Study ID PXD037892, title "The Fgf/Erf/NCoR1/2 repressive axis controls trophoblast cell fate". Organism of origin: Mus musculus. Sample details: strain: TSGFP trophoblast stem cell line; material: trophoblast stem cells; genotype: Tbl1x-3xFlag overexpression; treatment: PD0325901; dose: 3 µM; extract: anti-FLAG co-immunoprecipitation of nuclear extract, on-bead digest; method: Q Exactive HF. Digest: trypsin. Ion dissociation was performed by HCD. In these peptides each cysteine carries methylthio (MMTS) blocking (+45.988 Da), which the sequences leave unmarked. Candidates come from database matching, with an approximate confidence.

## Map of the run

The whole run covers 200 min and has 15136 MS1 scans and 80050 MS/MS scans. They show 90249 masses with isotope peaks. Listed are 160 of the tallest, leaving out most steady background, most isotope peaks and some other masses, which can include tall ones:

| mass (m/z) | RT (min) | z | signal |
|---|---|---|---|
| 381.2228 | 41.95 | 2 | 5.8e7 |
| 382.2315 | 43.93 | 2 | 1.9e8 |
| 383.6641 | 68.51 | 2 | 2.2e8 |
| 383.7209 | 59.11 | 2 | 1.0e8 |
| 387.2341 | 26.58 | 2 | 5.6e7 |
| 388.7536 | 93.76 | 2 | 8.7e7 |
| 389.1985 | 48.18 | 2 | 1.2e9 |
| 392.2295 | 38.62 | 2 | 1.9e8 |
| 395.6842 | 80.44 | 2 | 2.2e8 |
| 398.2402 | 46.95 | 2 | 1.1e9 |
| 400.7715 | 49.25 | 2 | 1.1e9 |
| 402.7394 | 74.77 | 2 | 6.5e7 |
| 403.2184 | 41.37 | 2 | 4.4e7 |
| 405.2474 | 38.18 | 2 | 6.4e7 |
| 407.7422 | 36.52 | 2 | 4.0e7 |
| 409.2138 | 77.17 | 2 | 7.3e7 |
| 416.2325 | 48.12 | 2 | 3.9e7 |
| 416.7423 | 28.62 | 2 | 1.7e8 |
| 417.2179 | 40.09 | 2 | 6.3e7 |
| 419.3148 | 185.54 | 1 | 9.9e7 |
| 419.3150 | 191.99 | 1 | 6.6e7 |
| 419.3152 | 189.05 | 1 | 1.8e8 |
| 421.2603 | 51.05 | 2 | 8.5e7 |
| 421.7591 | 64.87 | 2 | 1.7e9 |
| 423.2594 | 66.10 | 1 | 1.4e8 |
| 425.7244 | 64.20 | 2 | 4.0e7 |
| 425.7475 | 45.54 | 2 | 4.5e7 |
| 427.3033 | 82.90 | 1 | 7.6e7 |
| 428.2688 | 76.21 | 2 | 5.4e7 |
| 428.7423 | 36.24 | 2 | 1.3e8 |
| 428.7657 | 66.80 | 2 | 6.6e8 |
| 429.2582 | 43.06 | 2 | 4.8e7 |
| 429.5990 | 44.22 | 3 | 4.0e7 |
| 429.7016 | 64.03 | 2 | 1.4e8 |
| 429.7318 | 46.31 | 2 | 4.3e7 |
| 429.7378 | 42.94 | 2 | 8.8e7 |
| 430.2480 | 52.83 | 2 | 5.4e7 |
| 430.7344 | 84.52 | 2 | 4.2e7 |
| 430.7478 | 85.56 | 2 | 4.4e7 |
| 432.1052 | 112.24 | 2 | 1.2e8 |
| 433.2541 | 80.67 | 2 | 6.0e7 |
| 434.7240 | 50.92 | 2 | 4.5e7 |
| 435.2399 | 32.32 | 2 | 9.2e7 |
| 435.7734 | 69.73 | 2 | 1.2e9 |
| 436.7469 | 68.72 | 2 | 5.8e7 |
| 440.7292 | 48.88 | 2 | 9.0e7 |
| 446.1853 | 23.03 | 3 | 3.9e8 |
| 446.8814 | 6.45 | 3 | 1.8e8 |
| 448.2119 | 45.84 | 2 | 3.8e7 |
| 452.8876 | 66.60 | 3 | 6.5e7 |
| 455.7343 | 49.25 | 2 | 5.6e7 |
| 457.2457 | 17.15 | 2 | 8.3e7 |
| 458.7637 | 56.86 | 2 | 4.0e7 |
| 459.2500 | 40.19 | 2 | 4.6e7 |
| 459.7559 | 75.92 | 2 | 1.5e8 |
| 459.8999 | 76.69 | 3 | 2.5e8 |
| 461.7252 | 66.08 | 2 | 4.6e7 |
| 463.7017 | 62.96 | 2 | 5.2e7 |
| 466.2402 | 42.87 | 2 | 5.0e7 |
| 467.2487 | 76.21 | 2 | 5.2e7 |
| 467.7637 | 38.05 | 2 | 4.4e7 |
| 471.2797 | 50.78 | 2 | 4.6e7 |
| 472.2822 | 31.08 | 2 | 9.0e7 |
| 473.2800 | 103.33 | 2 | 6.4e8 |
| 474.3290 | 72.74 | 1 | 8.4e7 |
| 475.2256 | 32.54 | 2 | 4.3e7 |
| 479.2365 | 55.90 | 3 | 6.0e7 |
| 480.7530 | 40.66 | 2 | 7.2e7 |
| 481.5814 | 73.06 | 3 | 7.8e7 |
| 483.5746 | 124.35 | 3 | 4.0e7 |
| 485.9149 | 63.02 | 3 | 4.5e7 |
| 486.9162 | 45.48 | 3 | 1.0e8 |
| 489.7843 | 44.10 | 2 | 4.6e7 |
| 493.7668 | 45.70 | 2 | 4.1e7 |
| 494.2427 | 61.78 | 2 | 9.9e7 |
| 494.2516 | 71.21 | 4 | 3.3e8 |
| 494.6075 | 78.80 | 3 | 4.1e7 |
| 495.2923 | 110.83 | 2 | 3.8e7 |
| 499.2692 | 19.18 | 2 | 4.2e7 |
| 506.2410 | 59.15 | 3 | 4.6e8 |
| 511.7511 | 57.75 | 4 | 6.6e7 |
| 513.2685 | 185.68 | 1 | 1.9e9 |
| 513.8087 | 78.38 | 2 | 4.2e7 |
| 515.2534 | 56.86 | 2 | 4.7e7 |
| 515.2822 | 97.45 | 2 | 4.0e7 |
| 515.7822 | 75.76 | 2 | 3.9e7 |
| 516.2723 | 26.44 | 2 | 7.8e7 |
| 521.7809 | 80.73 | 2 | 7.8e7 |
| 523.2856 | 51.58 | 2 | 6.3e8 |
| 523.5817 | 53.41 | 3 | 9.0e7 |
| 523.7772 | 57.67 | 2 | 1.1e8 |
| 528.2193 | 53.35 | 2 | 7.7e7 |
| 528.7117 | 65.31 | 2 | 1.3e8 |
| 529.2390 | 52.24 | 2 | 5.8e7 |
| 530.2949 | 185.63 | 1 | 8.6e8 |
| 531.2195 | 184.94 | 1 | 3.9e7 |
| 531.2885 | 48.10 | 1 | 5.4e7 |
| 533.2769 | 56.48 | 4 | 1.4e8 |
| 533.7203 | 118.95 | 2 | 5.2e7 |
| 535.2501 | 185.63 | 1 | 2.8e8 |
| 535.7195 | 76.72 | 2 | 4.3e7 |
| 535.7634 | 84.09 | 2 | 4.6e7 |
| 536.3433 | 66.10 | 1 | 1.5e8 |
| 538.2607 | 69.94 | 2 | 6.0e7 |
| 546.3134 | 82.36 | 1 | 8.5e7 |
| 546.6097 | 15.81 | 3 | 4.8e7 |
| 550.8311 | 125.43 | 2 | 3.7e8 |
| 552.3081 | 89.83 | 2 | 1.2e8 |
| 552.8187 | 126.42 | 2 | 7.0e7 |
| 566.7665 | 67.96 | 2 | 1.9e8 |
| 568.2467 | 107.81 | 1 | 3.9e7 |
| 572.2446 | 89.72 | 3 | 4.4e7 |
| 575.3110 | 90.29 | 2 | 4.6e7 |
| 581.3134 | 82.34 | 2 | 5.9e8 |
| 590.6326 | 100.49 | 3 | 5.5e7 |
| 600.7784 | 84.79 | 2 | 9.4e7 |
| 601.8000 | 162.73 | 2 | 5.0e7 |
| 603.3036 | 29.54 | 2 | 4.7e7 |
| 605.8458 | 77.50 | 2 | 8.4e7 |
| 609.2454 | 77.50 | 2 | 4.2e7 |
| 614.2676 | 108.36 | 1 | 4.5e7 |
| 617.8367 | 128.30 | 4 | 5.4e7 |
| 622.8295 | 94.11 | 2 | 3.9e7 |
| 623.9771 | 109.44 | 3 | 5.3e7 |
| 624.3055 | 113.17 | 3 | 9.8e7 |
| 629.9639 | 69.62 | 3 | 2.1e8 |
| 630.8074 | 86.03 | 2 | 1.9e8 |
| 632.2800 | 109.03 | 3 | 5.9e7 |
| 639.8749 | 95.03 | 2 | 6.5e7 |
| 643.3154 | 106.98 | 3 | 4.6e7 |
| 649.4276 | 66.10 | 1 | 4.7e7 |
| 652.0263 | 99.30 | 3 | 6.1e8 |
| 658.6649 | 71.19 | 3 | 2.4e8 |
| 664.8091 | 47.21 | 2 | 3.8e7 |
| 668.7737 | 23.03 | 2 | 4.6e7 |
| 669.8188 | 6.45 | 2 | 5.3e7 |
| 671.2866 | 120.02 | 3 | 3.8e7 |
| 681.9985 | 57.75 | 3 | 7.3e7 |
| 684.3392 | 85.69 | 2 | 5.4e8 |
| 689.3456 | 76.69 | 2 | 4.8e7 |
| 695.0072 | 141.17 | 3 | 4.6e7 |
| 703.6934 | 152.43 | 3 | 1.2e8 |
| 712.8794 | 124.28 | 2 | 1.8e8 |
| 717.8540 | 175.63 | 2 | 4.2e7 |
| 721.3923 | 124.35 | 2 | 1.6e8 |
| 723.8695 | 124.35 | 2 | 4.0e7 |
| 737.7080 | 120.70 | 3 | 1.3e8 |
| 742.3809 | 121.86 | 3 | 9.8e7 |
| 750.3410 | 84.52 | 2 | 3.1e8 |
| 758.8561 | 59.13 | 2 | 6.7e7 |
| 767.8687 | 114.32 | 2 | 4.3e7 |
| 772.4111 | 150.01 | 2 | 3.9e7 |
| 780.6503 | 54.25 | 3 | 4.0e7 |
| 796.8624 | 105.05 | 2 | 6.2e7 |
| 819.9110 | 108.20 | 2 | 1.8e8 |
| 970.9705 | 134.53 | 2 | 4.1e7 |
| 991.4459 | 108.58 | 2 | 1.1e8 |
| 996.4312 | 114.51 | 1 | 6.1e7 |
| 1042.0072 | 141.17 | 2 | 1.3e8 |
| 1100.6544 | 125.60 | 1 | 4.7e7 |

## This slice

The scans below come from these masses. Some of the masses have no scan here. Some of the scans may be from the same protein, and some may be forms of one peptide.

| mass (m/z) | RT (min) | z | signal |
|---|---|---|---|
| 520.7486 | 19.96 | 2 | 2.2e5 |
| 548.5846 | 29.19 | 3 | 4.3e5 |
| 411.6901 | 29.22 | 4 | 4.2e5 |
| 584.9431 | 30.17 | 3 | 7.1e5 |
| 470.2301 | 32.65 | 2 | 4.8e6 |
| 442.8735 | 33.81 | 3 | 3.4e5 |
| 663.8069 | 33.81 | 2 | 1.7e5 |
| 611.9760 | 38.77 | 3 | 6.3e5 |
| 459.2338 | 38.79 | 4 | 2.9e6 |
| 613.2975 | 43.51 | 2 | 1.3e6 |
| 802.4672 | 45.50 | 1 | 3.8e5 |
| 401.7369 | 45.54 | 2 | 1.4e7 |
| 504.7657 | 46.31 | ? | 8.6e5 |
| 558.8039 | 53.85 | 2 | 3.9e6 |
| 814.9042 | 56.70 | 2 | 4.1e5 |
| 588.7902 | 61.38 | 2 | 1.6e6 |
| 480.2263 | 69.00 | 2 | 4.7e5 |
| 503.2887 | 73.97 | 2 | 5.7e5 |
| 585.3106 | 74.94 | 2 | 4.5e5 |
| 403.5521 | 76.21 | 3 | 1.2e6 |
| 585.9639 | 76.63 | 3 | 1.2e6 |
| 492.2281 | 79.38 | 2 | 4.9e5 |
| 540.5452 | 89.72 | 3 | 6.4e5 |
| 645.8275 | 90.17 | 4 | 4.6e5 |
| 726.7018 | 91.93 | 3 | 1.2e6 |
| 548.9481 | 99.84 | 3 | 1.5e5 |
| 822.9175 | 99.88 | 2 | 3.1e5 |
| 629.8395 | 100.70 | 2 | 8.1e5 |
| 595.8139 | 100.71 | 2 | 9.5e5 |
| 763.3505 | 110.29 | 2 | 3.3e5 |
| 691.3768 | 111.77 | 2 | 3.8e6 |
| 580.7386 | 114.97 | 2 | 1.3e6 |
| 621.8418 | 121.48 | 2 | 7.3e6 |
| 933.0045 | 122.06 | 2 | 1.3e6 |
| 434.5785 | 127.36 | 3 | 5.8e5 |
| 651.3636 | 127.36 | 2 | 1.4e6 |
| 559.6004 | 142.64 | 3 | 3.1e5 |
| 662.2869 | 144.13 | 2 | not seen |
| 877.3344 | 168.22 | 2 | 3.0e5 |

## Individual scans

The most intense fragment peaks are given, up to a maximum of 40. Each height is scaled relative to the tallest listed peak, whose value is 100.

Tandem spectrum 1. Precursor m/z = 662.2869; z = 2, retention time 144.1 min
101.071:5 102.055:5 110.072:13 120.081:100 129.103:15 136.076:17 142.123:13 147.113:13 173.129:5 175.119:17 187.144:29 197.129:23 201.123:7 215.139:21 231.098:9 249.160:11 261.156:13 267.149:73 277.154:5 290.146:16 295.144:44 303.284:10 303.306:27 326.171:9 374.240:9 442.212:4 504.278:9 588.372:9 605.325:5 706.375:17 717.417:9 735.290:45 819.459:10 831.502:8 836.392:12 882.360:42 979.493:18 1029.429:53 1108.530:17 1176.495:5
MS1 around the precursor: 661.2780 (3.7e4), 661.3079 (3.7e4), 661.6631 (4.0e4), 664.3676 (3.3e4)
Interpreted peaks: 175.119 y1 +R | 290.146 y2 +D | 735.290 y6 | 882.360 y7 +F | 1029.429 y8 +F | 1176.495 y9 +F | 295.144 b2 +FF | 442.212 b3 +F | 267.149 a2 | 102.055 E immonium | 120.081 F immonium
Proposed peptides: {"FFFFSENDDR": "99%"}
From: Nucleolar protein 8 (Nol8, Q3UHX0)

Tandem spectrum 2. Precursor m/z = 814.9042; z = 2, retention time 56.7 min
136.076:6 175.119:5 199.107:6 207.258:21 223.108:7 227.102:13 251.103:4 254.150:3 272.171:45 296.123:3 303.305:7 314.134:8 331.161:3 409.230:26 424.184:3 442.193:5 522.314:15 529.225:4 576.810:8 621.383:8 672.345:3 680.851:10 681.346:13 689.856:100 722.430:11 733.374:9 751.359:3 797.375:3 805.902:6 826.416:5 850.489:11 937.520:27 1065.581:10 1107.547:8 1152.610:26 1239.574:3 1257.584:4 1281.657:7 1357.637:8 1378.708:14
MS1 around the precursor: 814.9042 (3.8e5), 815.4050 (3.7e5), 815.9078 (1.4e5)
Interpreted peaks: 175.119 y1 +R | 272.171 y2 +P | 409.230 y3 +H | 522.314 y4 +L | 621.383 y5 +V | 722.430 y6 +T | 850.489 y7 +Q | 937.520 y8 +S | 1065.581 y9 +Q | 1152.610 y10 +S | 576.810 y10²⁺ | 1281.657 y11 +E | 1378.708 y12 +P | 689.856 y12²⁺ | 733.374 y13²⁺ +S | 251.103 b2 +YS | 1357.637 b12 | 680.851 y12-H2O²⁺ | 681.346 y12-NH3²⁺ | 223.108 a2 | 805.902 prec-H2O²⁺ | 199.107 PE-CO internal | 227.102 PE internal | 296.123 SPE-H2O internal | 314.134 SPE internal | 442.193 PESQ internal | 529.225 PESQS internal | 136.076 Y immonium
Proposed peptides: {"YSPESQSQTVLHPR": "99%"}
From: Nuclear receptor corepressor 1 (Ncor1, Q60974)

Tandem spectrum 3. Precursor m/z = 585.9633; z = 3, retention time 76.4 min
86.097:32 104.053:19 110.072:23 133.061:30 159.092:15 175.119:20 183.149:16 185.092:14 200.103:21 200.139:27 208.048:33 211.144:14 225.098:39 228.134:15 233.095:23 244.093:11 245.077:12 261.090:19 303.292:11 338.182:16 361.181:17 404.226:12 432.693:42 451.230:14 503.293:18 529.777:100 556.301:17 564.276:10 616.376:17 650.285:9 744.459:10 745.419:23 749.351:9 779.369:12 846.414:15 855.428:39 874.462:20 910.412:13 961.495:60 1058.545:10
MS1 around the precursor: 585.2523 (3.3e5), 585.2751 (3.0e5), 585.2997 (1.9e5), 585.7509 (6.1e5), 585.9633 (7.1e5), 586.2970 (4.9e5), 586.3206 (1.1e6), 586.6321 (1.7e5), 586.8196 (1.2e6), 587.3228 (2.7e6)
Interpreted peaks: 175.119 y1 +R | 556.301 y4 +PFH | 855.428 y7 +PAM | 225.098 b2 +SH | 338.182 b3 +L | 451.230 b8²⁺ | 564.276 PTHLD internal | 86.097 L/I immonium | 104.053 M immonium | 110.072 H immonium
Proposed peptides: {"SHLPTHLDPAMPFHR": "90%"}
From: Nuclear receptor corepressor 1 (Ncor1, Q60974)
Probable second peptide in the scan: LPSEELVQTR, charge 2, m/z 586.32; its peaks: 211.144 b2 | 404.226 y3 | 503.293 y4 | 616.376 y5 | 745.419 y6 | 874.462 y7 | 961.495 y8 | 1058.545 y9

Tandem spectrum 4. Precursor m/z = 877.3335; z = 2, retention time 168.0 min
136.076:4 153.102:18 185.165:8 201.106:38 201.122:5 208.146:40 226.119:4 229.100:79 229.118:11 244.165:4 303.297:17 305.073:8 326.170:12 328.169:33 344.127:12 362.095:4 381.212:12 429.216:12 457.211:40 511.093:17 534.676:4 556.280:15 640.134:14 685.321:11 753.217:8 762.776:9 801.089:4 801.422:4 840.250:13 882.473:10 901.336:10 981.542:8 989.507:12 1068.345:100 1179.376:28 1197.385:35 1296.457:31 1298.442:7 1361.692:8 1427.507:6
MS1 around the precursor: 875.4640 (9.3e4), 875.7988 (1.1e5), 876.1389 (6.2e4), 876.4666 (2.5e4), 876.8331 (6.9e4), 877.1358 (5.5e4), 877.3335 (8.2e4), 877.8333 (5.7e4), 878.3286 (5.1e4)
Interpreted peaks: none
Proposed peptides: no confident match

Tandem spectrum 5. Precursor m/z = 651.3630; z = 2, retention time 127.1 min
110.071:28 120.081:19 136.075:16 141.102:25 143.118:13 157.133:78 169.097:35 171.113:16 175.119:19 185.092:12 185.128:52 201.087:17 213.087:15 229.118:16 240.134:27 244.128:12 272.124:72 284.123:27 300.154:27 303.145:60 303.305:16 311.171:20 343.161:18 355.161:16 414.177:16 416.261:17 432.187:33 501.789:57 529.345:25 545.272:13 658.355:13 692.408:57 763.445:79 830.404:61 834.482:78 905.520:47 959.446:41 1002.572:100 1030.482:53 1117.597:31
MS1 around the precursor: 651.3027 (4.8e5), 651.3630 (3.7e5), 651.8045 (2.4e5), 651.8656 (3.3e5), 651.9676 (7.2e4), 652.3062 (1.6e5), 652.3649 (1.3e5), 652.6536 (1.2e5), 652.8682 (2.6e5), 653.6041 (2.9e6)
Interpreted peaks: 175.119 y1 +R | 416.261 y3 +LQ | 529.345 y4 +L | 692.408 y5 +Y | 763.445 y6 +A | 834.482 y7 +A | 905.520 y8 +A | 1002.572 y9 +P | 501.789 y9²⁺ | 1117.597 y10 +D | 185.128 b2 +AL | 300.154 b3 +D | 157.133 a2 | 141.102 PA-CO internal | 169.097 PA internal | 185.092 DP-CO internal | 213.087 DP internal | 229.118 LD internal | 240.134 PAA internal | 284.123 DPA internal | 311.171 PAAA internal | 355.161 DPAA internal | 136.075 Y immonium
Proposed peptides: {"ALDPAAAYLLQR": "99%"}
From: Nuclear receptor corepressor 1 (Ncor1, Q60974)

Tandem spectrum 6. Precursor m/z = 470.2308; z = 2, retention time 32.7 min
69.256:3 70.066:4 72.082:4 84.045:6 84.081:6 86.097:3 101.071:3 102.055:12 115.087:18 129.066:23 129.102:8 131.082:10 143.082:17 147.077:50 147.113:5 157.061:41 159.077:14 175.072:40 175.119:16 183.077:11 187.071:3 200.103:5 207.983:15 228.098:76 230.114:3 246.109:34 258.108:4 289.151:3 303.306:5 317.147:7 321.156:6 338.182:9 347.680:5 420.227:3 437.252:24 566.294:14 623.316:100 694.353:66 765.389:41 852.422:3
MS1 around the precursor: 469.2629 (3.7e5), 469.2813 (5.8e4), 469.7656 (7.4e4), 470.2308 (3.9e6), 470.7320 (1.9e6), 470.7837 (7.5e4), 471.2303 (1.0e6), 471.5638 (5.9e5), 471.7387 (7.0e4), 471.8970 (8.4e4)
Interpreted peaks: 175.119 y1 +R | 338.182 y2 +Y | 437.252 y3 +V | 566.294 y4 +E | 623.316 y5 +G | 694.353 y6 +A | 347.680 y6²⁺ | 765.389 y7 +A | 852.422 y8 +S | 175.072 b2 +SS | 246.109 b3 +A | 317.147 b4 +A | 321.156 y2-NH3 | 420.227 y3-NH3 | 157.061 b2-H2O | 228.098 b3-H2O | 147.077 a2 | 289.151 a4 | 101.071 AG-CO internal | 115.087 AA-CO internal | 129.066 AG internal | 131.082 SA-CO internal | 143.082 AA internal | 159.077 SA internal | 187.071 GE internal | 200.103 AAG internal | 230.114 SAA internal | 258.108 AGE internal | 72.082 V immonium | 84.045 E-H2O immonium | 102.055 E immonium
Proposed peptides: {"SSAAGEVYR": "99%"}
From: Nuclear receptor corepressor 1 (Ncor1, Q60974)

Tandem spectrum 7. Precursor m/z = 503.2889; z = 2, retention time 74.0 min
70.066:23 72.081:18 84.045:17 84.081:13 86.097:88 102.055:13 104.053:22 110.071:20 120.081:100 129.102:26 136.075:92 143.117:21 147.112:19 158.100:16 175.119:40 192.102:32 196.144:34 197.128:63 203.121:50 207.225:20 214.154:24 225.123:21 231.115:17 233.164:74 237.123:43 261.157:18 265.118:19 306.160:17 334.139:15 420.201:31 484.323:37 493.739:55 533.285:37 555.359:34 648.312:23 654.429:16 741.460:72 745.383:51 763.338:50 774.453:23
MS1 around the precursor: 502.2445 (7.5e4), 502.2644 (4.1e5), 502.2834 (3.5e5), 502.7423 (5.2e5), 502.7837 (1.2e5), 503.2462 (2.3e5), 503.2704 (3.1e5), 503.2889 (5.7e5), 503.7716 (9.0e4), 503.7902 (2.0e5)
Interpreted peaks: 175.119 y1 +R | 484.323 y4 +PVL | 555.359 y5 +A | 654.429 y6 +V | 741.460 y7 +S | 265.118 b2 +YT | 334.139 b3-H2O | 237.123 a2 | 70.066 P immonium | 72.081 V immonium | 86.097 L/I immonium | 136.075 Y immonium
Proposed peptides: {"YTSVAPVLR": "99%"}
From: Polypyrimidine tract-binding protein 1 (Ptbp1, P17225)

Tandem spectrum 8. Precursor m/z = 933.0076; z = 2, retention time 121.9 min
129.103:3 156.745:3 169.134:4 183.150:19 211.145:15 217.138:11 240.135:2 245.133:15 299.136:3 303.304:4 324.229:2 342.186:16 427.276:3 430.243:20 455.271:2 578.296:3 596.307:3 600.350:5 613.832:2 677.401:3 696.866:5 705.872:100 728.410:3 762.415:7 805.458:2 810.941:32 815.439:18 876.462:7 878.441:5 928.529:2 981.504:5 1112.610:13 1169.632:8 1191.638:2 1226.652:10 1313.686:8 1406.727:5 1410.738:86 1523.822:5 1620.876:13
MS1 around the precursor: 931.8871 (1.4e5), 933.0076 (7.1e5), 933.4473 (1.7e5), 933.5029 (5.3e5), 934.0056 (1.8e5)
Interpreted peaks: 430.243 y4 | 600.350 y6 +GL | 728.410 y7 +Q | 815.439 y8 +S | 928.529 y9 +I | 1112.610 y11 +PS | 1169.632 y12 +G | 1226.652 y13 +G | 613.832 y13²⁺ | 1313.686 y14 +S | 1410.738 y15 +P | 705.872 y15²⁺ | 1523.822 y16 +L | 762.415 y16²⁺ | 1620.876 y17 +P | 810.941 y17²⁺ | 876.462 y18²⁺ +M | 245.133 b2 +IM | 342.186 b3 +P | 455.271 b4 +L | 696.866 y15-H2O²⁺ | 217.138 a2 | 427.276 a4 | 183.150 PL-CO internal | 211.145 PL internal | 299.136 PSGG internal
Proposed peptides: {"IMPLPSGGPSISQGLPASR": "90%"}
From: Nuclear receptor corepressor 1 (Ncor1, Q60974)

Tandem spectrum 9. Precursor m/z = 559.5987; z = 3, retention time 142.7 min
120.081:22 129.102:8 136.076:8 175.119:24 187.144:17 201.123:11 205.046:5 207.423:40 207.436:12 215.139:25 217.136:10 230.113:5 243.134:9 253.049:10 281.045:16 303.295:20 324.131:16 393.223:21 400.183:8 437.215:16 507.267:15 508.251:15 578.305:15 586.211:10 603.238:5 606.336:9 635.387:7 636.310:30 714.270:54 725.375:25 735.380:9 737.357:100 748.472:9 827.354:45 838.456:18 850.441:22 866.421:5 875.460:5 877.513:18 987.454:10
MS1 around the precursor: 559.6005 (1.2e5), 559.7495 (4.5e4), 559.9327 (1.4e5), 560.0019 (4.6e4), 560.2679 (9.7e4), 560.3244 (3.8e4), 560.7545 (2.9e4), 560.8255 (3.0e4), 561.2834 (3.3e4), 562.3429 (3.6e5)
Interpreted peaks: 175.119 y1 +R | 393.223 y3 +FA | 508.251 y4 +D | 636.310 y5 +Q | 737.357 y6 +T | 850.441 y7 +I | 324.131 b3 +ADH | 437.215 b4 +I | 586.211 b5 +C | 714.270 b6 +Q | 827.354 b7 +I | 187.144 IT-CO internal | 215.139 IT internal | 230.113 TQ internal | 120.081 F immonium
Proposed peptides: {"ADHICQIITQDFAR": "99%"}
From: Nuclear receptor corepressor 1 (Ncor1, Q60974)

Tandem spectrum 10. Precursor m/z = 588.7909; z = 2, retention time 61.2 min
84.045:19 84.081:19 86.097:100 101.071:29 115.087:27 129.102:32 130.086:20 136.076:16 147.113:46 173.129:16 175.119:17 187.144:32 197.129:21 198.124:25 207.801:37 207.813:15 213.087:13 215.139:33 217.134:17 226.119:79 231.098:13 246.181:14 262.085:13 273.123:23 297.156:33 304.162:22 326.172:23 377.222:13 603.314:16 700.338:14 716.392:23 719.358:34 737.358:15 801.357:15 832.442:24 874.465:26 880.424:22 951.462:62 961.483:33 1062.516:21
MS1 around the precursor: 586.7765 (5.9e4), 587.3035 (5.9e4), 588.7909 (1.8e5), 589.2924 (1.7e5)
Interpreted peaks: 147.113 y1 +K | 246.181 y2 +V | 377.222 y3 +M | 880.424 y7 | 951.462 y8 +A | 226.119 b2 +PQ | 297.156 b3 +A | 129.102 y1-H2O | 130.086 y1-NH3 | 700.338 y6-NH3 | 198.124 a2 | 84.045 Q-NH3 immonium | 84.081 K-NH3 immonium | 101.071 Q immonium | 136.076 Y immonium
Proposed peptides: {"PQAYQPDMVK": "99%"}
From: Nuclear receptor corepressor 1 (Ncor1, Q60974)

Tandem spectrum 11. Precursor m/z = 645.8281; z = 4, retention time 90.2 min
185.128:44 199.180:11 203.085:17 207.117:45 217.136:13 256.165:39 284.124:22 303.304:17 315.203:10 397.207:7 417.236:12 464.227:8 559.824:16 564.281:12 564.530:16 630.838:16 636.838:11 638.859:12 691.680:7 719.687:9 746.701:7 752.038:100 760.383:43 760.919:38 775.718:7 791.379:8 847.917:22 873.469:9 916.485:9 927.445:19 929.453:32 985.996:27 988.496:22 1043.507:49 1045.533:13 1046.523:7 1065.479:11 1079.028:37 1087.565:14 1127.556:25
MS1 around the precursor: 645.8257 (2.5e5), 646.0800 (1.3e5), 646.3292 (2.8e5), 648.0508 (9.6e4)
Interpreted peaks: 927.445 y9 | 464.227 y9²⁺ | 791.379 y15²⁺ | 847.917 y16²⁺ +L | 929.453 y17²⁺ +Y | 985.996 y18²⁺ +L | 1043.507 y19²⁺ +D | 1079.028 y20²⁺ +A | 719.687 y20³⁺ | 1127.556 y21²⁺ +P | 752.038 y21³⁺ | 775.718 y22³⁺ +A | 185.128 b2 +IA | 256.165 b3 +A | 284.124 PAD internal | 397.207 PADL internal
Proposed peptides: {"IAAAPADLYLRPGSEQPGRPGSHGY": "90%"}
From: Nuclear receptor corepressor 1 (Ncor1, Q60974)

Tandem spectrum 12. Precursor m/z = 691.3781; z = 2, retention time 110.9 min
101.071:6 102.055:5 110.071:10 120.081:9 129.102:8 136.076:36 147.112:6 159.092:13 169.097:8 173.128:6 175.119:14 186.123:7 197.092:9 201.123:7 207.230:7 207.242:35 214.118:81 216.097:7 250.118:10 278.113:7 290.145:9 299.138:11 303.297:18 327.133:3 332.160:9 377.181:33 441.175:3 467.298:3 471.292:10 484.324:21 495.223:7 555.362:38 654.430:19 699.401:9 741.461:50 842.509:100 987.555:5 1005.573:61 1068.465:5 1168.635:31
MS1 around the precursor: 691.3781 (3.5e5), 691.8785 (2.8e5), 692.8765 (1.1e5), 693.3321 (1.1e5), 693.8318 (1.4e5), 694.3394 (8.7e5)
Relative to scan 7, the neutral mass is about 376.18 Da heavier. Shared peaks include that scan's y1, y4, y5, y6 and y7.
Interpreted peaks: 175.119 y1 +R | 484.324 y4 +PVL | 555.362 y5 +A | 654.430 y6 +V | 741.461 y7 +S | 842.509 y8 +T | 1005.573 y9 +Y | 1168.635 y10 +Y | 214.118 b2 +VN | 377.181 b3 +Y | 467.298 y4-NH3 | 987.555 y9-H2O | 197.092 b2-NH3 | 186.123 a2 | 169.097 AP internal | 250.118 NY-CO internal | 278.113 NY internal | 299.138 YY-CO internal | 327.133 YY internal | 441.175 NYY internal | 136.076 Y immonium
Proposed peptides: {"VNYYTSVAPVLR": "99%"}
From: Polypyrimidine tract-binding protein 1 (Ptbp1, P17225)

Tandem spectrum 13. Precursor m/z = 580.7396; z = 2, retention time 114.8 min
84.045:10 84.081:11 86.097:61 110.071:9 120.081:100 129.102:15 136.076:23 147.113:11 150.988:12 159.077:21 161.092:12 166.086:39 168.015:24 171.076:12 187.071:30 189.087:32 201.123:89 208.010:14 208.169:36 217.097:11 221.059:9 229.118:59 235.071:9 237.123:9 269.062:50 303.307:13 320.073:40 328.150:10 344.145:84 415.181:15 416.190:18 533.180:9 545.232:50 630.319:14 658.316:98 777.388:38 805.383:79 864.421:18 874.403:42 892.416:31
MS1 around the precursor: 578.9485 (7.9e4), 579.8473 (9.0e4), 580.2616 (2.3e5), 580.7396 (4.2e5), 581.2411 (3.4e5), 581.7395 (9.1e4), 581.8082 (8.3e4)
Interpreted peaks: 168.015 y1 +C | 269.062 y2 +T | 416.190 b4 | 545.232 b5 +E | 658.316 b6 +L | 805.383 b7 +F | 892.416 b8 +S | 874.403 b8-H2O | 630.319 a6 | 777.388 a7 | 864.421 a8 | 161.092 ST-CO internal | 171.076 ST-H2O internal | 189.087 ST internal | 84.045 E-H2O immonium | 86.097 L/I immonium | 120.081 F immonium
Proposed peptides: {"RGSDELFSTC": "99%"}
From: Polypyrimidine tract-binding protein 1 (Ptbp1, P17225)

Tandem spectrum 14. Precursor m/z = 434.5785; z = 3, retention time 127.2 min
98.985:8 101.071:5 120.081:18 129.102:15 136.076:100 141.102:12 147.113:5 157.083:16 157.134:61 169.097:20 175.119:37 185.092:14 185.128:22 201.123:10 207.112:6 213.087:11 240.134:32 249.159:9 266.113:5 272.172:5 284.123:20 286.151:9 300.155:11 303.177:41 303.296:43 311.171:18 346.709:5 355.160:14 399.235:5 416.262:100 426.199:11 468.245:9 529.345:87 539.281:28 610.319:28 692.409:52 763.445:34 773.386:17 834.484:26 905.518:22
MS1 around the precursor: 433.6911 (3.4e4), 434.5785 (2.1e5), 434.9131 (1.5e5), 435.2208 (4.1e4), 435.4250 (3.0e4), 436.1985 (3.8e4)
The same neutral mass as scan 5, at another charge and at about the same time. Recurring here: that scan's b3, y1, y3, y4, y5, y6, y7 and y8.
Interpreted peaks: 175.119 y1 +R | 303.177 y2 +Q | 416.262 y3 +L | 529.345 y4 +L | 692.409 y5 +Y | 346.709 y5²⁺ | 763.445 y6 +A | 834.484 y7 +A | 905.518 y8 +A | 185.128 b2 +AL | 300.155 b3 +D | 468.245 b5 +PA | 539.281 b6 +A | 610.319 b7 +A | 773.386 b8 +Y | 286.151 y2-NH3 | 399.235 y3-NH3 | 157.134 a2 | 141.102 PA-CO internal | 169.097 PA internal | 185.092 DP-CO internal | 213.087 DP internal | 240.134 PAA internal | 284.123 DPA internal | 311.171 PAAA internal | 355.160 DPAA internal | 101.071 Q immonium | 136.076 Y immonium
Proposed peptides: {"ALDPAAAYLLQR": "99%"}
From: Nuclear receptor corepressor 1 (Ncor1, Q60974)

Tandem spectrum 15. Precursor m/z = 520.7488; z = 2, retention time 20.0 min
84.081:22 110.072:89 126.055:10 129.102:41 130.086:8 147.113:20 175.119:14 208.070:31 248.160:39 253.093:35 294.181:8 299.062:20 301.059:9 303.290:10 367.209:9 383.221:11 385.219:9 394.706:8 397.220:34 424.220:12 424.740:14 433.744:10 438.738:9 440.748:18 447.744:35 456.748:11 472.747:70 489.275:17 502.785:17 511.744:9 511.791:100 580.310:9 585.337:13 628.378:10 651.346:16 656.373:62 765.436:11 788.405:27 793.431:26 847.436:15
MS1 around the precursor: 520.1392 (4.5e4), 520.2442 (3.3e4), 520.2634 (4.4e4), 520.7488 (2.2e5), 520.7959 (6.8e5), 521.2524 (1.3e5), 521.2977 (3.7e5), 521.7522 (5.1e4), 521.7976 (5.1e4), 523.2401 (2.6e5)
Interpreted peaks: 175.119 y1 +R | 580.310 y4 +IYE | 651.346 y5 +A | 788.405 y6 +H | 394.706 y6²⁺ | 253.093 b2 +HD | 511.744 prec-H2O²⁺ | 110.072 H immonium
Proposed peptides: {"HDHAIYER": "98%"}
From: Nucleolar protein 8 (Nol8, Q3UHX0)
Probable second peptide in the scan: RDSILAHTK, charge 2, m/z 520.80; its peaks: 147.113 y1 | 248.160 y2 | 385.219 y3 | 585.337 b5 | 656.373 b6 | 793.431 b7

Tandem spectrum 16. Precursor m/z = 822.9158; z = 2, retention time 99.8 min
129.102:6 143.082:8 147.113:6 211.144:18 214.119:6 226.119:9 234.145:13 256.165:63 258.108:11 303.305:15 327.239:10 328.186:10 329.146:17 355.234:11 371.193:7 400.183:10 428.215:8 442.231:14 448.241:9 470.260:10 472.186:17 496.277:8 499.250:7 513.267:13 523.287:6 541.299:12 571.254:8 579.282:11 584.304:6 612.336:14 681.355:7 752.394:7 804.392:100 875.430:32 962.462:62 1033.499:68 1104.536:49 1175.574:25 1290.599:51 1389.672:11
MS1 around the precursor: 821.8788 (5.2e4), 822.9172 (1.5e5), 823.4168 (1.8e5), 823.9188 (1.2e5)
Interpreted peaks: 147.113 y1 +K | 234.145 y2 +S | 448.241 y4 +DV | 579.282 y5 +M | 804.392 y7 +PQ | 875.430 y8 +A | 962.462 y9 +S | 1033.499 y10 +A | 1104.536 y11 +A | 1175.574 y12 +A | 1290.599 y13 +D | 1389.672 y14 +V | 143.082 b2 +AA | 256.165 b3 +L | 355.234 b4 +V | 470.260 b5 +D | 541.299 b6 +A | 612.336 b7 +A | 129.102 y1-H2O | 523.287 b6-H2O | 752.394 b9-H2O | 327.239 a4 | 214.119 AAA internal | 226.119 PQ internal | 258.108 DAA internal | 328.186 LVD internal | 329.146 DAAA internal | 472.186 PQMD internal | 571.254 PQMDV internal
Proposed peptides: {"AALVDAAASAPQMDVSK": "99%"}
From: Nuclear receptor corepressor 1 (Ncor1, Q60974)

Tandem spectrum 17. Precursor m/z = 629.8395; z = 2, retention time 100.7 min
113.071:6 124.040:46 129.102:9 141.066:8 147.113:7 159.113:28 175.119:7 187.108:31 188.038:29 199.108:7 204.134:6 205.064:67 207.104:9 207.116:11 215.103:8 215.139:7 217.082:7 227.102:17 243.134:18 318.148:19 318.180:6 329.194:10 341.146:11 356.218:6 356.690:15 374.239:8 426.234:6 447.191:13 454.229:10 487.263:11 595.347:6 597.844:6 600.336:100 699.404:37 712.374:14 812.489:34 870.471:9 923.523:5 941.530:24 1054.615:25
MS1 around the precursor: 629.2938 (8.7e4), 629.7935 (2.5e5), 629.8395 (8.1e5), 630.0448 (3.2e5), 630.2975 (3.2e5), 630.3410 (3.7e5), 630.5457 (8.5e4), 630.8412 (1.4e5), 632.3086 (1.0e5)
Interpreted peaks: 147.113 y1 +K | 374.239 y3 +NI | 600.336 y5 +PE | 699.404 y6 +V | 812.489 y7 +I | 941.530 y8 +E | 1054.615 y9 +L | 205.064 b2 +GM[+15.9949] | 318.148 b3 +L | 447.191 b4 +E | 129.102 y1-H2O | 923.523 y8-H2O | 141.066 b2-CH4SO | 595.347 b6-CH4SO | 597.844 prec-CH4SO²⁺ | 199.108 PE-CO internal | 215.139 LE-CO internal | 227.102 PE internal | 243.134 LE internal | 341.146 PEN internal | 356.218 LEI internal | 454.229 PENI internal
Proposed peptides: {"GM[+15.9949]LEIVPENIK": "99%"}
From: Nuclear receptor corepressor 1 (Ncor1, Q60974)

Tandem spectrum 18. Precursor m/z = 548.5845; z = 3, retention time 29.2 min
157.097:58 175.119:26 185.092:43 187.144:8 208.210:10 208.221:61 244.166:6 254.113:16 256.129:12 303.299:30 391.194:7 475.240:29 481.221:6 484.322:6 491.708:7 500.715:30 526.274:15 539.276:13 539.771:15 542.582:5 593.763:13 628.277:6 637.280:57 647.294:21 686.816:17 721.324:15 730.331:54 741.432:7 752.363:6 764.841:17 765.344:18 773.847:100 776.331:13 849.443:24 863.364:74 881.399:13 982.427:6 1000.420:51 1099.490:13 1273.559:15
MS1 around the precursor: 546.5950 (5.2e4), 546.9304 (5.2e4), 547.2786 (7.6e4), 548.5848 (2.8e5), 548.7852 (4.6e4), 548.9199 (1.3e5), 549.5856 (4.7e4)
Interpreted peaks: 175.119 y1 +R | 475.240 y3 +YH | 647.294 y5 +GD | 776.331 y6 +E | 863.364 y7 +S | 1000.420 y8 +H | 500.715 y8²⁺ | 1099.490 y9 +V | 593.763 y10²⁺ +S | 1273.559 y11 +S | 637.280 y11²⁺ | 686.816 y12²⁺ +V | 730.331 y13²⁺ +S | 773.847 y14²⁺ +S | 185.092 b2 +PS | 391.194 b8²⁺ | 491.708 y8-H2O²⁺ | 628.277 y11-H2O²⁺ | 721.324 y13-H2O²⁺ | 764.841 y14-H2O²⁺ | 254.113 b3-H2O | 157.097 a2 | 542.582 prec-H2O³⁺ | 765.344 y14-H2O²⁺ isotope
Proposed peptides: {"PSSVSSVHSEGDYHR": "99%"}
From: Nuclear receptor corepressor 1 (Ncor1, Q60974)

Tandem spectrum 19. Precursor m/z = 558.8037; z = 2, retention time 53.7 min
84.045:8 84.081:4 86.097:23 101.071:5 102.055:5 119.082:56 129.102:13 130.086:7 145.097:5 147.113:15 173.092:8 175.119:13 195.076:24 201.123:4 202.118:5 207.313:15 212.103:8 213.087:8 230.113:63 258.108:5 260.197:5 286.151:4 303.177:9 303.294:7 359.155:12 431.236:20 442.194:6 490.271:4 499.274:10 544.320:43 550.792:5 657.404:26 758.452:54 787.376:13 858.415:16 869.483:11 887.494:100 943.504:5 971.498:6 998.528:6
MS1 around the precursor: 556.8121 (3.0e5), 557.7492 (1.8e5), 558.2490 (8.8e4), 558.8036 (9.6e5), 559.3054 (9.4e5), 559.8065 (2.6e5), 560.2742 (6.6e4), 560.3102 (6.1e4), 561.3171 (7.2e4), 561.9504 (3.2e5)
Interpreted peaks: 175.119 y1 +R | 303.177 y2 +Q | 431.236 y3 +Q | 544.320 y4 +L | 657.404 y5 +I | 758.452 y6 +T | 887.494 y7 +E | 230.113 b2 +TQ | 359.155 b3 +E | 286.151 y2-NH3 | 869.483 y7-H2O | 998.528 y8-NH3 | 499.274 y8-H2O²⁺ | 212.103 b2-H2O | 213.087 b2-NH3 | 442.194 b4-H2O | 202.118 a2 | 258.108 QE internal | 84.045 E-H2O immonium | 86.097 L/I immonium | 101.071 Q immonium | 102.055 E immonium
Proposed peptides: {"TQETILQQR": "99%"}
From: Nuclear receptor corepressor 1 (Ncor1, Q60974)

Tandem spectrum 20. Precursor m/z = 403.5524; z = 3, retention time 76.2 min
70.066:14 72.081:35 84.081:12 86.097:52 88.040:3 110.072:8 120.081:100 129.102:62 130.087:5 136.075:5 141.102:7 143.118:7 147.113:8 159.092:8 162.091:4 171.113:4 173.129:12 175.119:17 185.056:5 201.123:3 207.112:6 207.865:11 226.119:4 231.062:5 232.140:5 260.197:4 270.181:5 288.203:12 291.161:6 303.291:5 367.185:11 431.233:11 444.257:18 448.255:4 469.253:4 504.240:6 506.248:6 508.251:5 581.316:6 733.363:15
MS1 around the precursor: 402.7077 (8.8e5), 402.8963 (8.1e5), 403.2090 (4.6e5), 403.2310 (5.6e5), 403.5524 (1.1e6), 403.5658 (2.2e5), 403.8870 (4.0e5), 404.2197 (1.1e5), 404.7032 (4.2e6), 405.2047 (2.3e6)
Interpreted peaks: 175.119 y1 +R | 232.140 y2 +G | 508.251 y4 +FE | 733.363 y6 +PQ | 367.185 y6²⁺ | 431.233 y7²⁺ +K | 207.112 a2 | 173.129 SI-CO internal | 201.123 SI internal | 226.119 PQ internal | 70.066 P immonium | 84.081 K-NH3 immonium | 86.097 L/I immonium | 120.081 F immonium
Proposed peptides: {"FSIKPQFEGR": "99%"}
From: Nucleolar protein 8 (Nol8, Q3UHX0)

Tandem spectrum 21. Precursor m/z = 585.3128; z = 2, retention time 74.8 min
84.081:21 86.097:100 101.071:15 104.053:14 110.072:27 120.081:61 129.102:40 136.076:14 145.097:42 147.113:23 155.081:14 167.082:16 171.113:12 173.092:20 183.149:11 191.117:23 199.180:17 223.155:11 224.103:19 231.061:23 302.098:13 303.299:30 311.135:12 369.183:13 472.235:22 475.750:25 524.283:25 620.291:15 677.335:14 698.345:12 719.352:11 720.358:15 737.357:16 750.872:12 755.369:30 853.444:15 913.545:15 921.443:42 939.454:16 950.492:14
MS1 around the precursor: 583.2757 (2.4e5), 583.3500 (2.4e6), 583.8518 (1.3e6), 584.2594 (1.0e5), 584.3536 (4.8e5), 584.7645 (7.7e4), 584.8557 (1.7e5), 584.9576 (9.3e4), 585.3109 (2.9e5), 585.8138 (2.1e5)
Interpreted peaks: 524.283 b5 | 698.345 b7 +SS | 755.369 b8 +G | 939.454 b10 +PS | 737.357 b8-H2O | 369.183 b8-H2O²⁺ | 921.443 b10-H2O | 86.097 L/I immonium | 110.072 H immonium
Proposed peptides: {"HTSVVSSGPSVL": "75%"}
From: Nuclear receptor corepressor 1 (Ncor1, Q60974), if the peptide is right

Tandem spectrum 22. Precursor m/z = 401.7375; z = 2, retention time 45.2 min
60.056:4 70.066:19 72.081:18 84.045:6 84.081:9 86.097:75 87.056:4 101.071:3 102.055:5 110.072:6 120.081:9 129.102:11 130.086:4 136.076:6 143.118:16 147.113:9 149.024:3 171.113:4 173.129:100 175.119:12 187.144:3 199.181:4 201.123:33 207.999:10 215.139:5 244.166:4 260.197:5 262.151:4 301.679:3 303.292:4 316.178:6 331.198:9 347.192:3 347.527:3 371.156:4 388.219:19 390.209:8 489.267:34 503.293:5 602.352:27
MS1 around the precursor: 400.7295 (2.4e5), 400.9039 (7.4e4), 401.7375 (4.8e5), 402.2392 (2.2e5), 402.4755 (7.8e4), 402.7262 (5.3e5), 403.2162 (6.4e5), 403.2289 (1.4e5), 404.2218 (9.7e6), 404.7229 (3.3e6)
Interpreted peaks: 147.113 y1 +K | 331.198 y3 +PS | 388.219 y4 +G | 489.267 y5 +T | 602.352 y6 +I | 301.679 y6²⁺ | 201.123 b2 +SL | 129.102 y1-H2O | 130.086 y1-NH3 | 173.129 a2 | 187.144 IT-CO internal | 215.139 IT internal | 70.066 P immonium | 84.081 K-NH3 immonium | 86.097 L/I immonium
Proposed peptides: {"SLITGPSK": "99%"}
From: Nuclear receptor corepressor 1 (Ncor1, Q60974)

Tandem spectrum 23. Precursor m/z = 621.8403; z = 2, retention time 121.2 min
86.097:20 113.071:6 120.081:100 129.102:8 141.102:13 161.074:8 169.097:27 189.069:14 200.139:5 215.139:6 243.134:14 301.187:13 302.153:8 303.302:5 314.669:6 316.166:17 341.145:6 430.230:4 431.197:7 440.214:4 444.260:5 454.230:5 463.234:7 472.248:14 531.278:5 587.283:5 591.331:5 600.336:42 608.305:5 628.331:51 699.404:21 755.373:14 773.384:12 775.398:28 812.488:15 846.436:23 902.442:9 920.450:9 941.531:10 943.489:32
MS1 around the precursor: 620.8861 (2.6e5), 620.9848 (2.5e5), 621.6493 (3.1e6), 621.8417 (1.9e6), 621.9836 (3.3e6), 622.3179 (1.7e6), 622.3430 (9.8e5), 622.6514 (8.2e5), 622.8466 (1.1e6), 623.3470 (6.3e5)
Against scan 17, this peptide measures about 16.00 Da lighter. Recurring here: that scan's y5, y6, y7 and y8. Moved by the same mass: scan 17's b2 to 189.069, b3 to 302.153, b4 to 431.197.
Interpreted peaks: 600.336 y5 | 699.404 y6 +V | 812.488 y7 +I | 941.531 y8 +E | 189.069 b2 +GM | 302.153 b3 +L | 431.197 b4 +E | 129.102 y1-H2O | 161.074 a2 | 341.145 PEN internal | 440.214 VPEN internal | 454.230 PENI internal | 86.097 L/I immonium
Proposed peptides: {"GMLEIVPENIK": "99%"}
From: Nuclear receptor corepressor 1 (Ncor1, Q60974)
Probable second peptide in the scan: EAEKPAFFPAFPTEGPK, charge 3, m/z 621.65; its peaks: 301.187 y3 | 430.230 y4 | 531.278 y5 | 628.331 y6 | 773.384 b7 | 775.398 y7 | 846.436 y8 | 920.450 b8 | 943.489 y9

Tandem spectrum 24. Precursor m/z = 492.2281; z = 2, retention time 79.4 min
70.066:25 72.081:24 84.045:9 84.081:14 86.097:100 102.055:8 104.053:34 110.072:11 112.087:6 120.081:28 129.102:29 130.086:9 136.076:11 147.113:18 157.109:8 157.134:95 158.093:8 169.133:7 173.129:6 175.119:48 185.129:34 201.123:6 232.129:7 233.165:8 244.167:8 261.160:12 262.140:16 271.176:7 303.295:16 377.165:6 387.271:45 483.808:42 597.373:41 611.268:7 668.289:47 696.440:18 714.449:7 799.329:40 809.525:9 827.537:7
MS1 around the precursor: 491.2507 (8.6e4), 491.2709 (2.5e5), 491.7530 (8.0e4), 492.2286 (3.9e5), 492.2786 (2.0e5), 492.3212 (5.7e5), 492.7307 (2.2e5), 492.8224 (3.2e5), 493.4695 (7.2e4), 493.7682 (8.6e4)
Interpreted peaks: 147.113 y1 +K | 262.140 y2 +D | 377.165 y3 +D | 611.268 y5 +SF | 668.289 y6 +G | 799.329 y7 +M | 185.129 b2 +AL | 129.102 y1-H2O | 130.086 y1-NH3 | 157.134 a2 | 84.081 K-NH3 immonium | 86.097 L/I immonium | 104.053 M immonium | 120.081 F immonium
Proposed peptides: {"ALMGSFDDK": "99%"}
From: Nuclear receptor corepressor 1 (Ncor1, Q60974)

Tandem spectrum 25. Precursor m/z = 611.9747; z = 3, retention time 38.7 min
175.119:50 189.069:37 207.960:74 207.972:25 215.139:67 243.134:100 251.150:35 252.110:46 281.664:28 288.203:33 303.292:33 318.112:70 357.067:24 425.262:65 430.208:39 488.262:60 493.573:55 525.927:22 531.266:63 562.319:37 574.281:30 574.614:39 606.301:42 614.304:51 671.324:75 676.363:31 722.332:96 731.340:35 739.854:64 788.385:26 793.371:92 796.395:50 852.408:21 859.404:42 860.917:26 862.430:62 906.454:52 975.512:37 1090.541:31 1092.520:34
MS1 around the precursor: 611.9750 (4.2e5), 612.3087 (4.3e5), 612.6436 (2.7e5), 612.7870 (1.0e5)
Interpreted peaks: 175.119 y1 +R | 288.203 y2 +L | 425.262 y3 +H | 562.319 y4 +H | 281.664 y4²⁺ | 676.363 y5 +N | 862.430 y7 +GE | 975.512 y8 +L | 488.262 y8²⁺ | 1090.541 y9 +D | 614.304 y10²⁺ +H | 671.324 y11²⁺ +N | 739.854 y12²⁺ +H | 493.573 y12³⁺ | 796.395 y13²⁺ +L | 531.266 y13³⁺ | 860.917 y14²⁺ +E | 574.281 y14³⁺ | 243.134 b2 +IE | 859.404 b7 | 430.208 b7²⁺ | 788.385 y6-NH3 | 731.340 y12-NH3²⁺ | 852.408 y14-NH3²⁺ | 215.139 a2 | 606.301 prec-NH3³⁺ | 251.150 LH internal | 252.110 HN internal | 574.614 y14³⁺ isotope
Proposed peptides: {"IELHNHDLGENHHLR": "99%"}
From: Polypyrimidine tract-binding protein 1 (Ptbp1, P17225) (or a close relative)

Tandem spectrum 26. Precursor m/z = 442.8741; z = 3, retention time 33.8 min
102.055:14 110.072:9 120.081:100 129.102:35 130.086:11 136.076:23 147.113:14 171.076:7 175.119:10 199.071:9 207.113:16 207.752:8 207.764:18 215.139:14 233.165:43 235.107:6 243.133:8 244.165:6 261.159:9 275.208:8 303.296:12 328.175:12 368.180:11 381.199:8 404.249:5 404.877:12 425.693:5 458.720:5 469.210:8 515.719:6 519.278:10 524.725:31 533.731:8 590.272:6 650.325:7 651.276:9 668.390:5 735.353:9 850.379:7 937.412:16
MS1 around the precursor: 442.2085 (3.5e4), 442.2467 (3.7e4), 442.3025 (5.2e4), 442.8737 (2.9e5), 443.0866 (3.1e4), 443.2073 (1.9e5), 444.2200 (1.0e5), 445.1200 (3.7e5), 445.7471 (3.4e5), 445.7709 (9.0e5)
Interpreted peaks: 147.113 y1 +K | 275.208 y2 +K | 404.249 y3 +E | 519.278 y4 +D | 735.353 y6 +SE | 368.180 y6²⁺ | 850.379 y7 +D | 425.693 y7²⁺ | 937.412 y8 +S | 469.210 y8²⁺ | 533.731 y9²⁺ +E | 590.272 y10²⁺ +L | 261.159 b2 +FL | 129.102 y1-H2O | 130.086 y1-NH3 | 524.725 y9-H2O²⁺ | 233.165 a2 | 215.139 LE-CO internal | 243.133 LE internal | 102.055 E immonium | 120.081 F immonium
Proposed peptides: {"FLESDSEDEKK": "99%"}
From: Nucleolar protein 8 (Nol8, Q3UHX0)

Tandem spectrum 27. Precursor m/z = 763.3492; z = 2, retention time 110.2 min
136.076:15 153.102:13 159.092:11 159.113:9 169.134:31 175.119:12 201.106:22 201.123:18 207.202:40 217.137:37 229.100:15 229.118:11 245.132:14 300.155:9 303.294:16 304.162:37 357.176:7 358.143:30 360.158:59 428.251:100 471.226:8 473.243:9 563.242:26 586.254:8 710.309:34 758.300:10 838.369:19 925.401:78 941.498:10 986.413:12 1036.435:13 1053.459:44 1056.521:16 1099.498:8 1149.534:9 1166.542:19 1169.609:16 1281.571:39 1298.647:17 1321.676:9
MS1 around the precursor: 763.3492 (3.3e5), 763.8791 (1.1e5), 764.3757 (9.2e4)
Interpreted peaks: 175.119 y1 +R | 304.162 y2 +E | 563.242 y5 +GSD | 710.309 y6 +F | 838.369 y7 +Q | 925.401 y8 +S | 1053.459 y9 +Q | 1166.542 y10 +L | 1281.571 y11 +D | 245.132 b2 +LM | 360.158 b3 +D | 473.243 b4 +L | 1036.435 y9-NH3 | 217.137 a2 | 201.123 DL-CO internal | 229.118 DL internal | 357.176 DLQ internal
Proposed peptides: {"LMDLQSQFGSDER": "99%"}
From: Nucleolar protein 8 (Nol8, Q3UHX0)

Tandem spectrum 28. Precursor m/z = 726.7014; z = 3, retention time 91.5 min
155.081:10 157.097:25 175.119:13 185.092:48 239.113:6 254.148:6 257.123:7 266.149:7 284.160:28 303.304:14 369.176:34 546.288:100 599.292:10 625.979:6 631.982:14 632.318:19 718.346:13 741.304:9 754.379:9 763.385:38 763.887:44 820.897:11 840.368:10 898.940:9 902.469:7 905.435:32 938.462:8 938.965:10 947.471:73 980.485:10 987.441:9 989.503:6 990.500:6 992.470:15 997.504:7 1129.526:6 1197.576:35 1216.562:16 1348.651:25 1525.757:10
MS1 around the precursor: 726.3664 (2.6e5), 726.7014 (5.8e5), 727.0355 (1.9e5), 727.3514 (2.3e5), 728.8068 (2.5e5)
Interpreted peaks: 175.119 y1 +R | 546.288 y4 +PHH | 905.435 y7 +PFD | 992.470 y8 +S | 1129.526 y9 +H | 1216.562 y10 +S | 1525.757 y13 +PIV | 763.385 y13²⁺ | 820.897 y14²⁺ +D | 898.940 y16²⁺ +GV | 947.471 y17²⁺ +P | 631.982 y17³⁺ | 185.092 b2 +SP | 284.160 b3 +V | 754.379 y13-H2O²⁺ | 938.462 y17-H2O²⁺ | 938.965 y17-NH3²⁺ | 266.149 b3-H2O | 157.097 a2 | 155.081 PG internal | 254.148 VPG internal | 369.176 PGVD internal | 632.318 y17³⁺ isotope | 763.887 y13²⁺ isotope
Proposed peptides: {"SPVPGVDPIVSHSPFDPHHR as its M+1 isotope": "99%"}
From: Nuclear receptor corepressor 1 (Ncor1, Q60974)

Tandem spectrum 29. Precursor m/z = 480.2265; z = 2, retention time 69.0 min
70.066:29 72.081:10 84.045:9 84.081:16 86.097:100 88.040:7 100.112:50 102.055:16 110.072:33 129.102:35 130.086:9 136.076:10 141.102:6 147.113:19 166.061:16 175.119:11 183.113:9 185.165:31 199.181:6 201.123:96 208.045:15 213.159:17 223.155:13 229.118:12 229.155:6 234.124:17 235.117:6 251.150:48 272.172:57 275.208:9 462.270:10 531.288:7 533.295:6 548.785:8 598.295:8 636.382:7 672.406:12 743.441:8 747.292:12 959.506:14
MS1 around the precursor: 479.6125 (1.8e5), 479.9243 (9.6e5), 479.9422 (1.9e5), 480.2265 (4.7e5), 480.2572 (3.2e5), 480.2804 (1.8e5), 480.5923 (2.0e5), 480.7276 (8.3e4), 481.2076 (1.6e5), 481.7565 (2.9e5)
Interpreted peaks: 175.119 y1 +R | 272.172 y2 +P | 598.295 y5 +PND | 747.292 y6 +C | 213.159 b2 +IV | 185.165 a2 | 70.066 P immonium | 72.081 V immonium | 86.097 L/I immonium | 88.040 D immonium
Proposed peptides: {"IVCPNDPR": "95%"}
From: Nucleolar protein 8 (Nol8, Q3UHX0)

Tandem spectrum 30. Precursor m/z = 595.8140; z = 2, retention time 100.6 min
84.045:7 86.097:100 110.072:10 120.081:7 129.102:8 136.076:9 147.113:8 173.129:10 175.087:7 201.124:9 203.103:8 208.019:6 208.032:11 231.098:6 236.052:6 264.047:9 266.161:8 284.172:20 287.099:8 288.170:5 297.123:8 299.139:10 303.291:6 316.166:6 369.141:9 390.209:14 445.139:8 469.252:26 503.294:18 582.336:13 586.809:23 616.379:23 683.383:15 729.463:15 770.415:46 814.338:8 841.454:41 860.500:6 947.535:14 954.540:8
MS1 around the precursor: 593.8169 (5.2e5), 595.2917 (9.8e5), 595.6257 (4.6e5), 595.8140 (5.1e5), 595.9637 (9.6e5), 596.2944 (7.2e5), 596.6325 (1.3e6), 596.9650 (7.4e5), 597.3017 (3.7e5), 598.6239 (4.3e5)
Interpreted peaks: 390.209 y3 +SQR | 503.294 y4 +L | 616.379 y5 +L | 729.463 y6 +L | 860.500 y7 +M | 947.535 y8 +S | 445.139 b4-NH3 | 586.809 prec-H2O²⁺ | 84.045 Q-NH3 immonium | 86.097 L/I immonium
Proposed peptides: {"QDSMLLLSQR": "99%"}
From: Nuclear receptor corepressor 1 (Ncor1, Q60974)

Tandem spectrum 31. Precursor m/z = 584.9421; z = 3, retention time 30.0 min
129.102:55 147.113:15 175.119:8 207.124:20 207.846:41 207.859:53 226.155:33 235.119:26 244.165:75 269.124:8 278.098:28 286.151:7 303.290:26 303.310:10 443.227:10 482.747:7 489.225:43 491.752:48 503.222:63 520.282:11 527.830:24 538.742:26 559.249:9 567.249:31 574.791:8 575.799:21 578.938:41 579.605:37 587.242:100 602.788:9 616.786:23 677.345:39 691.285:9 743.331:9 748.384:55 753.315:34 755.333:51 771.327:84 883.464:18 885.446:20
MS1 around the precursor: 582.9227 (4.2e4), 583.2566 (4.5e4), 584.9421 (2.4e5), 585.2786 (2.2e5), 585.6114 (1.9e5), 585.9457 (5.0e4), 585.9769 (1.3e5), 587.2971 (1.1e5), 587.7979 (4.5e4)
Interpreted peaks: 147.113 y1 +K | 244.165 y2 +P | 677.345 y6 | 748.384 y7 +A | 885.446 y8 +H | 443.227 y8²⁺ | 491.752 y9²⁺ +P | 587.242 b5 | 771.327 b7 +PS | 503.222 b9²⁺ +PH | 538.742 b10²⁺ +A | 567.249 b11²⁺ +G | 616.786 b12²⁺ +V | 691.285 b13²⁺ +C | 755.333 b14²⁺ +K | 129.102 y1-H2O | 226.155 y2-H2O | 574.791 y11-H2O²⁺ | 753.315 b7-H2O | 559.249 a5 | 743.331 a7 | 578.938 prec-H2O³⁺ | 207.124 PH-CO internal | 235.119 PH internal | 278.098 CK internal
Proposed peptides: {"RDEGEPSPHAGVCKPK": "99%"}
From: Nuclear receptor corepressor 1 (Ncor1, Q60974)

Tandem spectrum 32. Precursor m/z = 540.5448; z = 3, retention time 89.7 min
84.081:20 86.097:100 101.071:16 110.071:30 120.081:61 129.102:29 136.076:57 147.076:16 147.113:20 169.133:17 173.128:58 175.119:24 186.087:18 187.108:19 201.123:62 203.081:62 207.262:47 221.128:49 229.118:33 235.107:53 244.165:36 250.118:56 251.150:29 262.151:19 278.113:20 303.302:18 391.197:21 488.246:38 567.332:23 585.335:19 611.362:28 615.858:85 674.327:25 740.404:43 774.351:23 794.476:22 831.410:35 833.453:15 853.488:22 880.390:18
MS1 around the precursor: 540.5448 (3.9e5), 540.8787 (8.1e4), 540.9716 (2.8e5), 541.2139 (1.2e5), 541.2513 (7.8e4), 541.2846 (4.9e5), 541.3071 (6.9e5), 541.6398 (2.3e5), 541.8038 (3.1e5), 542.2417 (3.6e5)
Interpreted peaks: 175.119 y1 +R | 262.151 y2 +S | 391.197 y3 +E | 488.246 y4 +P | 674.327 y5 +W | 187.108 a2 | 110.071 H immonium
Proposed peptides: {"VDSDGDACHWPESR": "90%"}
From: Nucleolar protein 8 (Nol8, Q3UHX0)

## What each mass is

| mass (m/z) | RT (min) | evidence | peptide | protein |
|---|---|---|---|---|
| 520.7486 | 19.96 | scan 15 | HDHAIYER | Nol8 |
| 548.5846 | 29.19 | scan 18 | PSSVSSVHSEGDYHR | Ncor1 |
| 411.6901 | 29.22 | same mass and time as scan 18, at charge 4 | PSSVSSVHSEGDYHR | Ncor1 |
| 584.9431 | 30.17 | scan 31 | RDEGEPSPHAGVCKPK | Ncor1 |
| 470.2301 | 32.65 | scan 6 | SSAAGEVYR | Ncor1 |
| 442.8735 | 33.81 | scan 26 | FLESDSEDEKK | Nol8 |
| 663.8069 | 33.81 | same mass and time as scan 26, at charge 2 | FLESDSEDEKK | Nol8 |
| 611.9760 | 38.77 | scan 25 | IELHNHDLGENHHLR | Ptbp1 (or a close relative) |
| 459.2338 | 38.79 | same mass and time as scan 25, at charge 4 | IELHNHDLGENHHLR | Ptbp1 (or a close relative) |
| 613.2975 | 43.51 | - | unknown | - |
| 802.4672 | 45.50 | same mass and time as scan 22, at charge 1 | SLITGPSK | Ncor1 |
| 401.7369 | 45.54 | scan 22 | SLITGPSK | Ncor1 |
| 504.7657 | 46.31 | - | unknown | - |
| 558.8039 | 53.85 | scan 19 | TQETILQQR | Ncor1 |
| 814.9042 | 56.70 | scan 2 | YSPESQSQTVLHPR | Ncor1 |
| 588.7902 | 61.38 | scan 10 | PQAYQPDMVK | Ncor1 |
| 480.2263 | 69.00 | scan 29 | IVCPNDPR | Nol8 |
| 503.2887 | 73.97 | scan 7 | YTSVAPVLR | Ptbp1 |
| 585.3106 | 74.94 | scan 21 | HTSVVSSGPSVL (uncertain) | Ncor1, if the peptide is right |
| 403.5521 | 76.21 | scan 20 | FSIKPQFEGR | Nol8 |
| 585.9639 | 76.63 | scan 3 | SHLPTHLDPAMPFHR | Ncor1 |
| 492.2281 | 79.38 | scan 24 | ALMGSFDDK | Ncor1 |
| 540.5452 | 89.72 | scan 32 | VDSDGDACHWPESR | Nol8 |
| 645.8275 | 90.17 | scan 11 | IAAAPADLYLRPGSEQPGRPGSHGY | Ncor1 |
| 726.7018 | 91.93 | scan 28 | SPVPGVDPIVSHSPFDPHHR as its M+1 isotope | Ncor1 |
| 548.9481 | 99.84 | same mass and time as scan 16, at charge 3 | AALVDAAASAPQMDVSK | Ncor1 |
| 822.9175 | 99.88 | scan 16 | AALVDAAASAPQMDVSK | Ncor1 |
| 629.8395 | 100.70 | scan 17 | GM[+15.9949]LEIVPENIK | Ncor1 |
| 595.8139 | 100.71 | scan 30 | QDSMLLLSQR | Ncor1 |
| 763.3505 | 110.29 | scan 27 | LMDLQSQFGSDER | Nol8 |
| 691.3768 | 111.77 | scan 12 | VNYYTSVAPVLR | Ptbp1 |
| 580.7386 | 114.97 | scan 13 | RGSDELFSTC | Ptbp1 |
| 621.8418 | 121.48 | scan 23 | GMLEIVPENIK | Ncor1 |
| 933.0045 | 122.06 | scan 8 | IMPLPSGGPSISQGLPASR | Ncor1 |
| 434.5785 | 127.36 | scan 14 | ALDPAAAYLLQR | Ncor1 |
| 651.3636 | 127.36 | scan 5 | ALDPAAAYLLQR | Ncor1 |
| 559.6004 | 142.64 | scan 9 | ADHICQIITQDFAR | Ncor1 |
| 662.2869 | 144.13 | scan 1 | FFFFSENDDR | Nol8 |
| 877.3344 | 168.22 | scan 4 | unknown | - |

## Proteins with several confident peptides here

- Scans 1, 15, 20, 26, 27, 29 and 32: 7 peptides of Nucleolar protein 8 (Nol8, Q3UHX0). These scans cover residues 672-685, 834-843, 848-860, 867-877, 933-940, 1052-1059 and 1093-1102 of its 1147 residues.
- Scans 2, 3, 5, 6, 8, 9, 10, 11, 14, 16, 17, 18, 19, 22, 23, 24, 28, 30 and 31: 17 peptides of Nuclear receptor corepressor 1 (Ncor1, Q60974). These scans cover residues 1416-1423, 1427-1437, 1540-1595, 1745-1769, 1779-1787, 1811-1829, 1838-1854, 2005-2014, 2070-2083, 2115-2128, 2176-2185, 2284-2292, 2323-2338 and 2363-2377 of its 2453 residues. Scan 21 may belong here too.
- Scans 7, 12, 13 and 25: 4 peptides of Polypyrimidine tract-binding protein 1 (Ptbp1, P17225). These scans cover residues 14-23, 110-121 and 533-547 of its 555 residues. 1 of the peptides could also come from a close relative.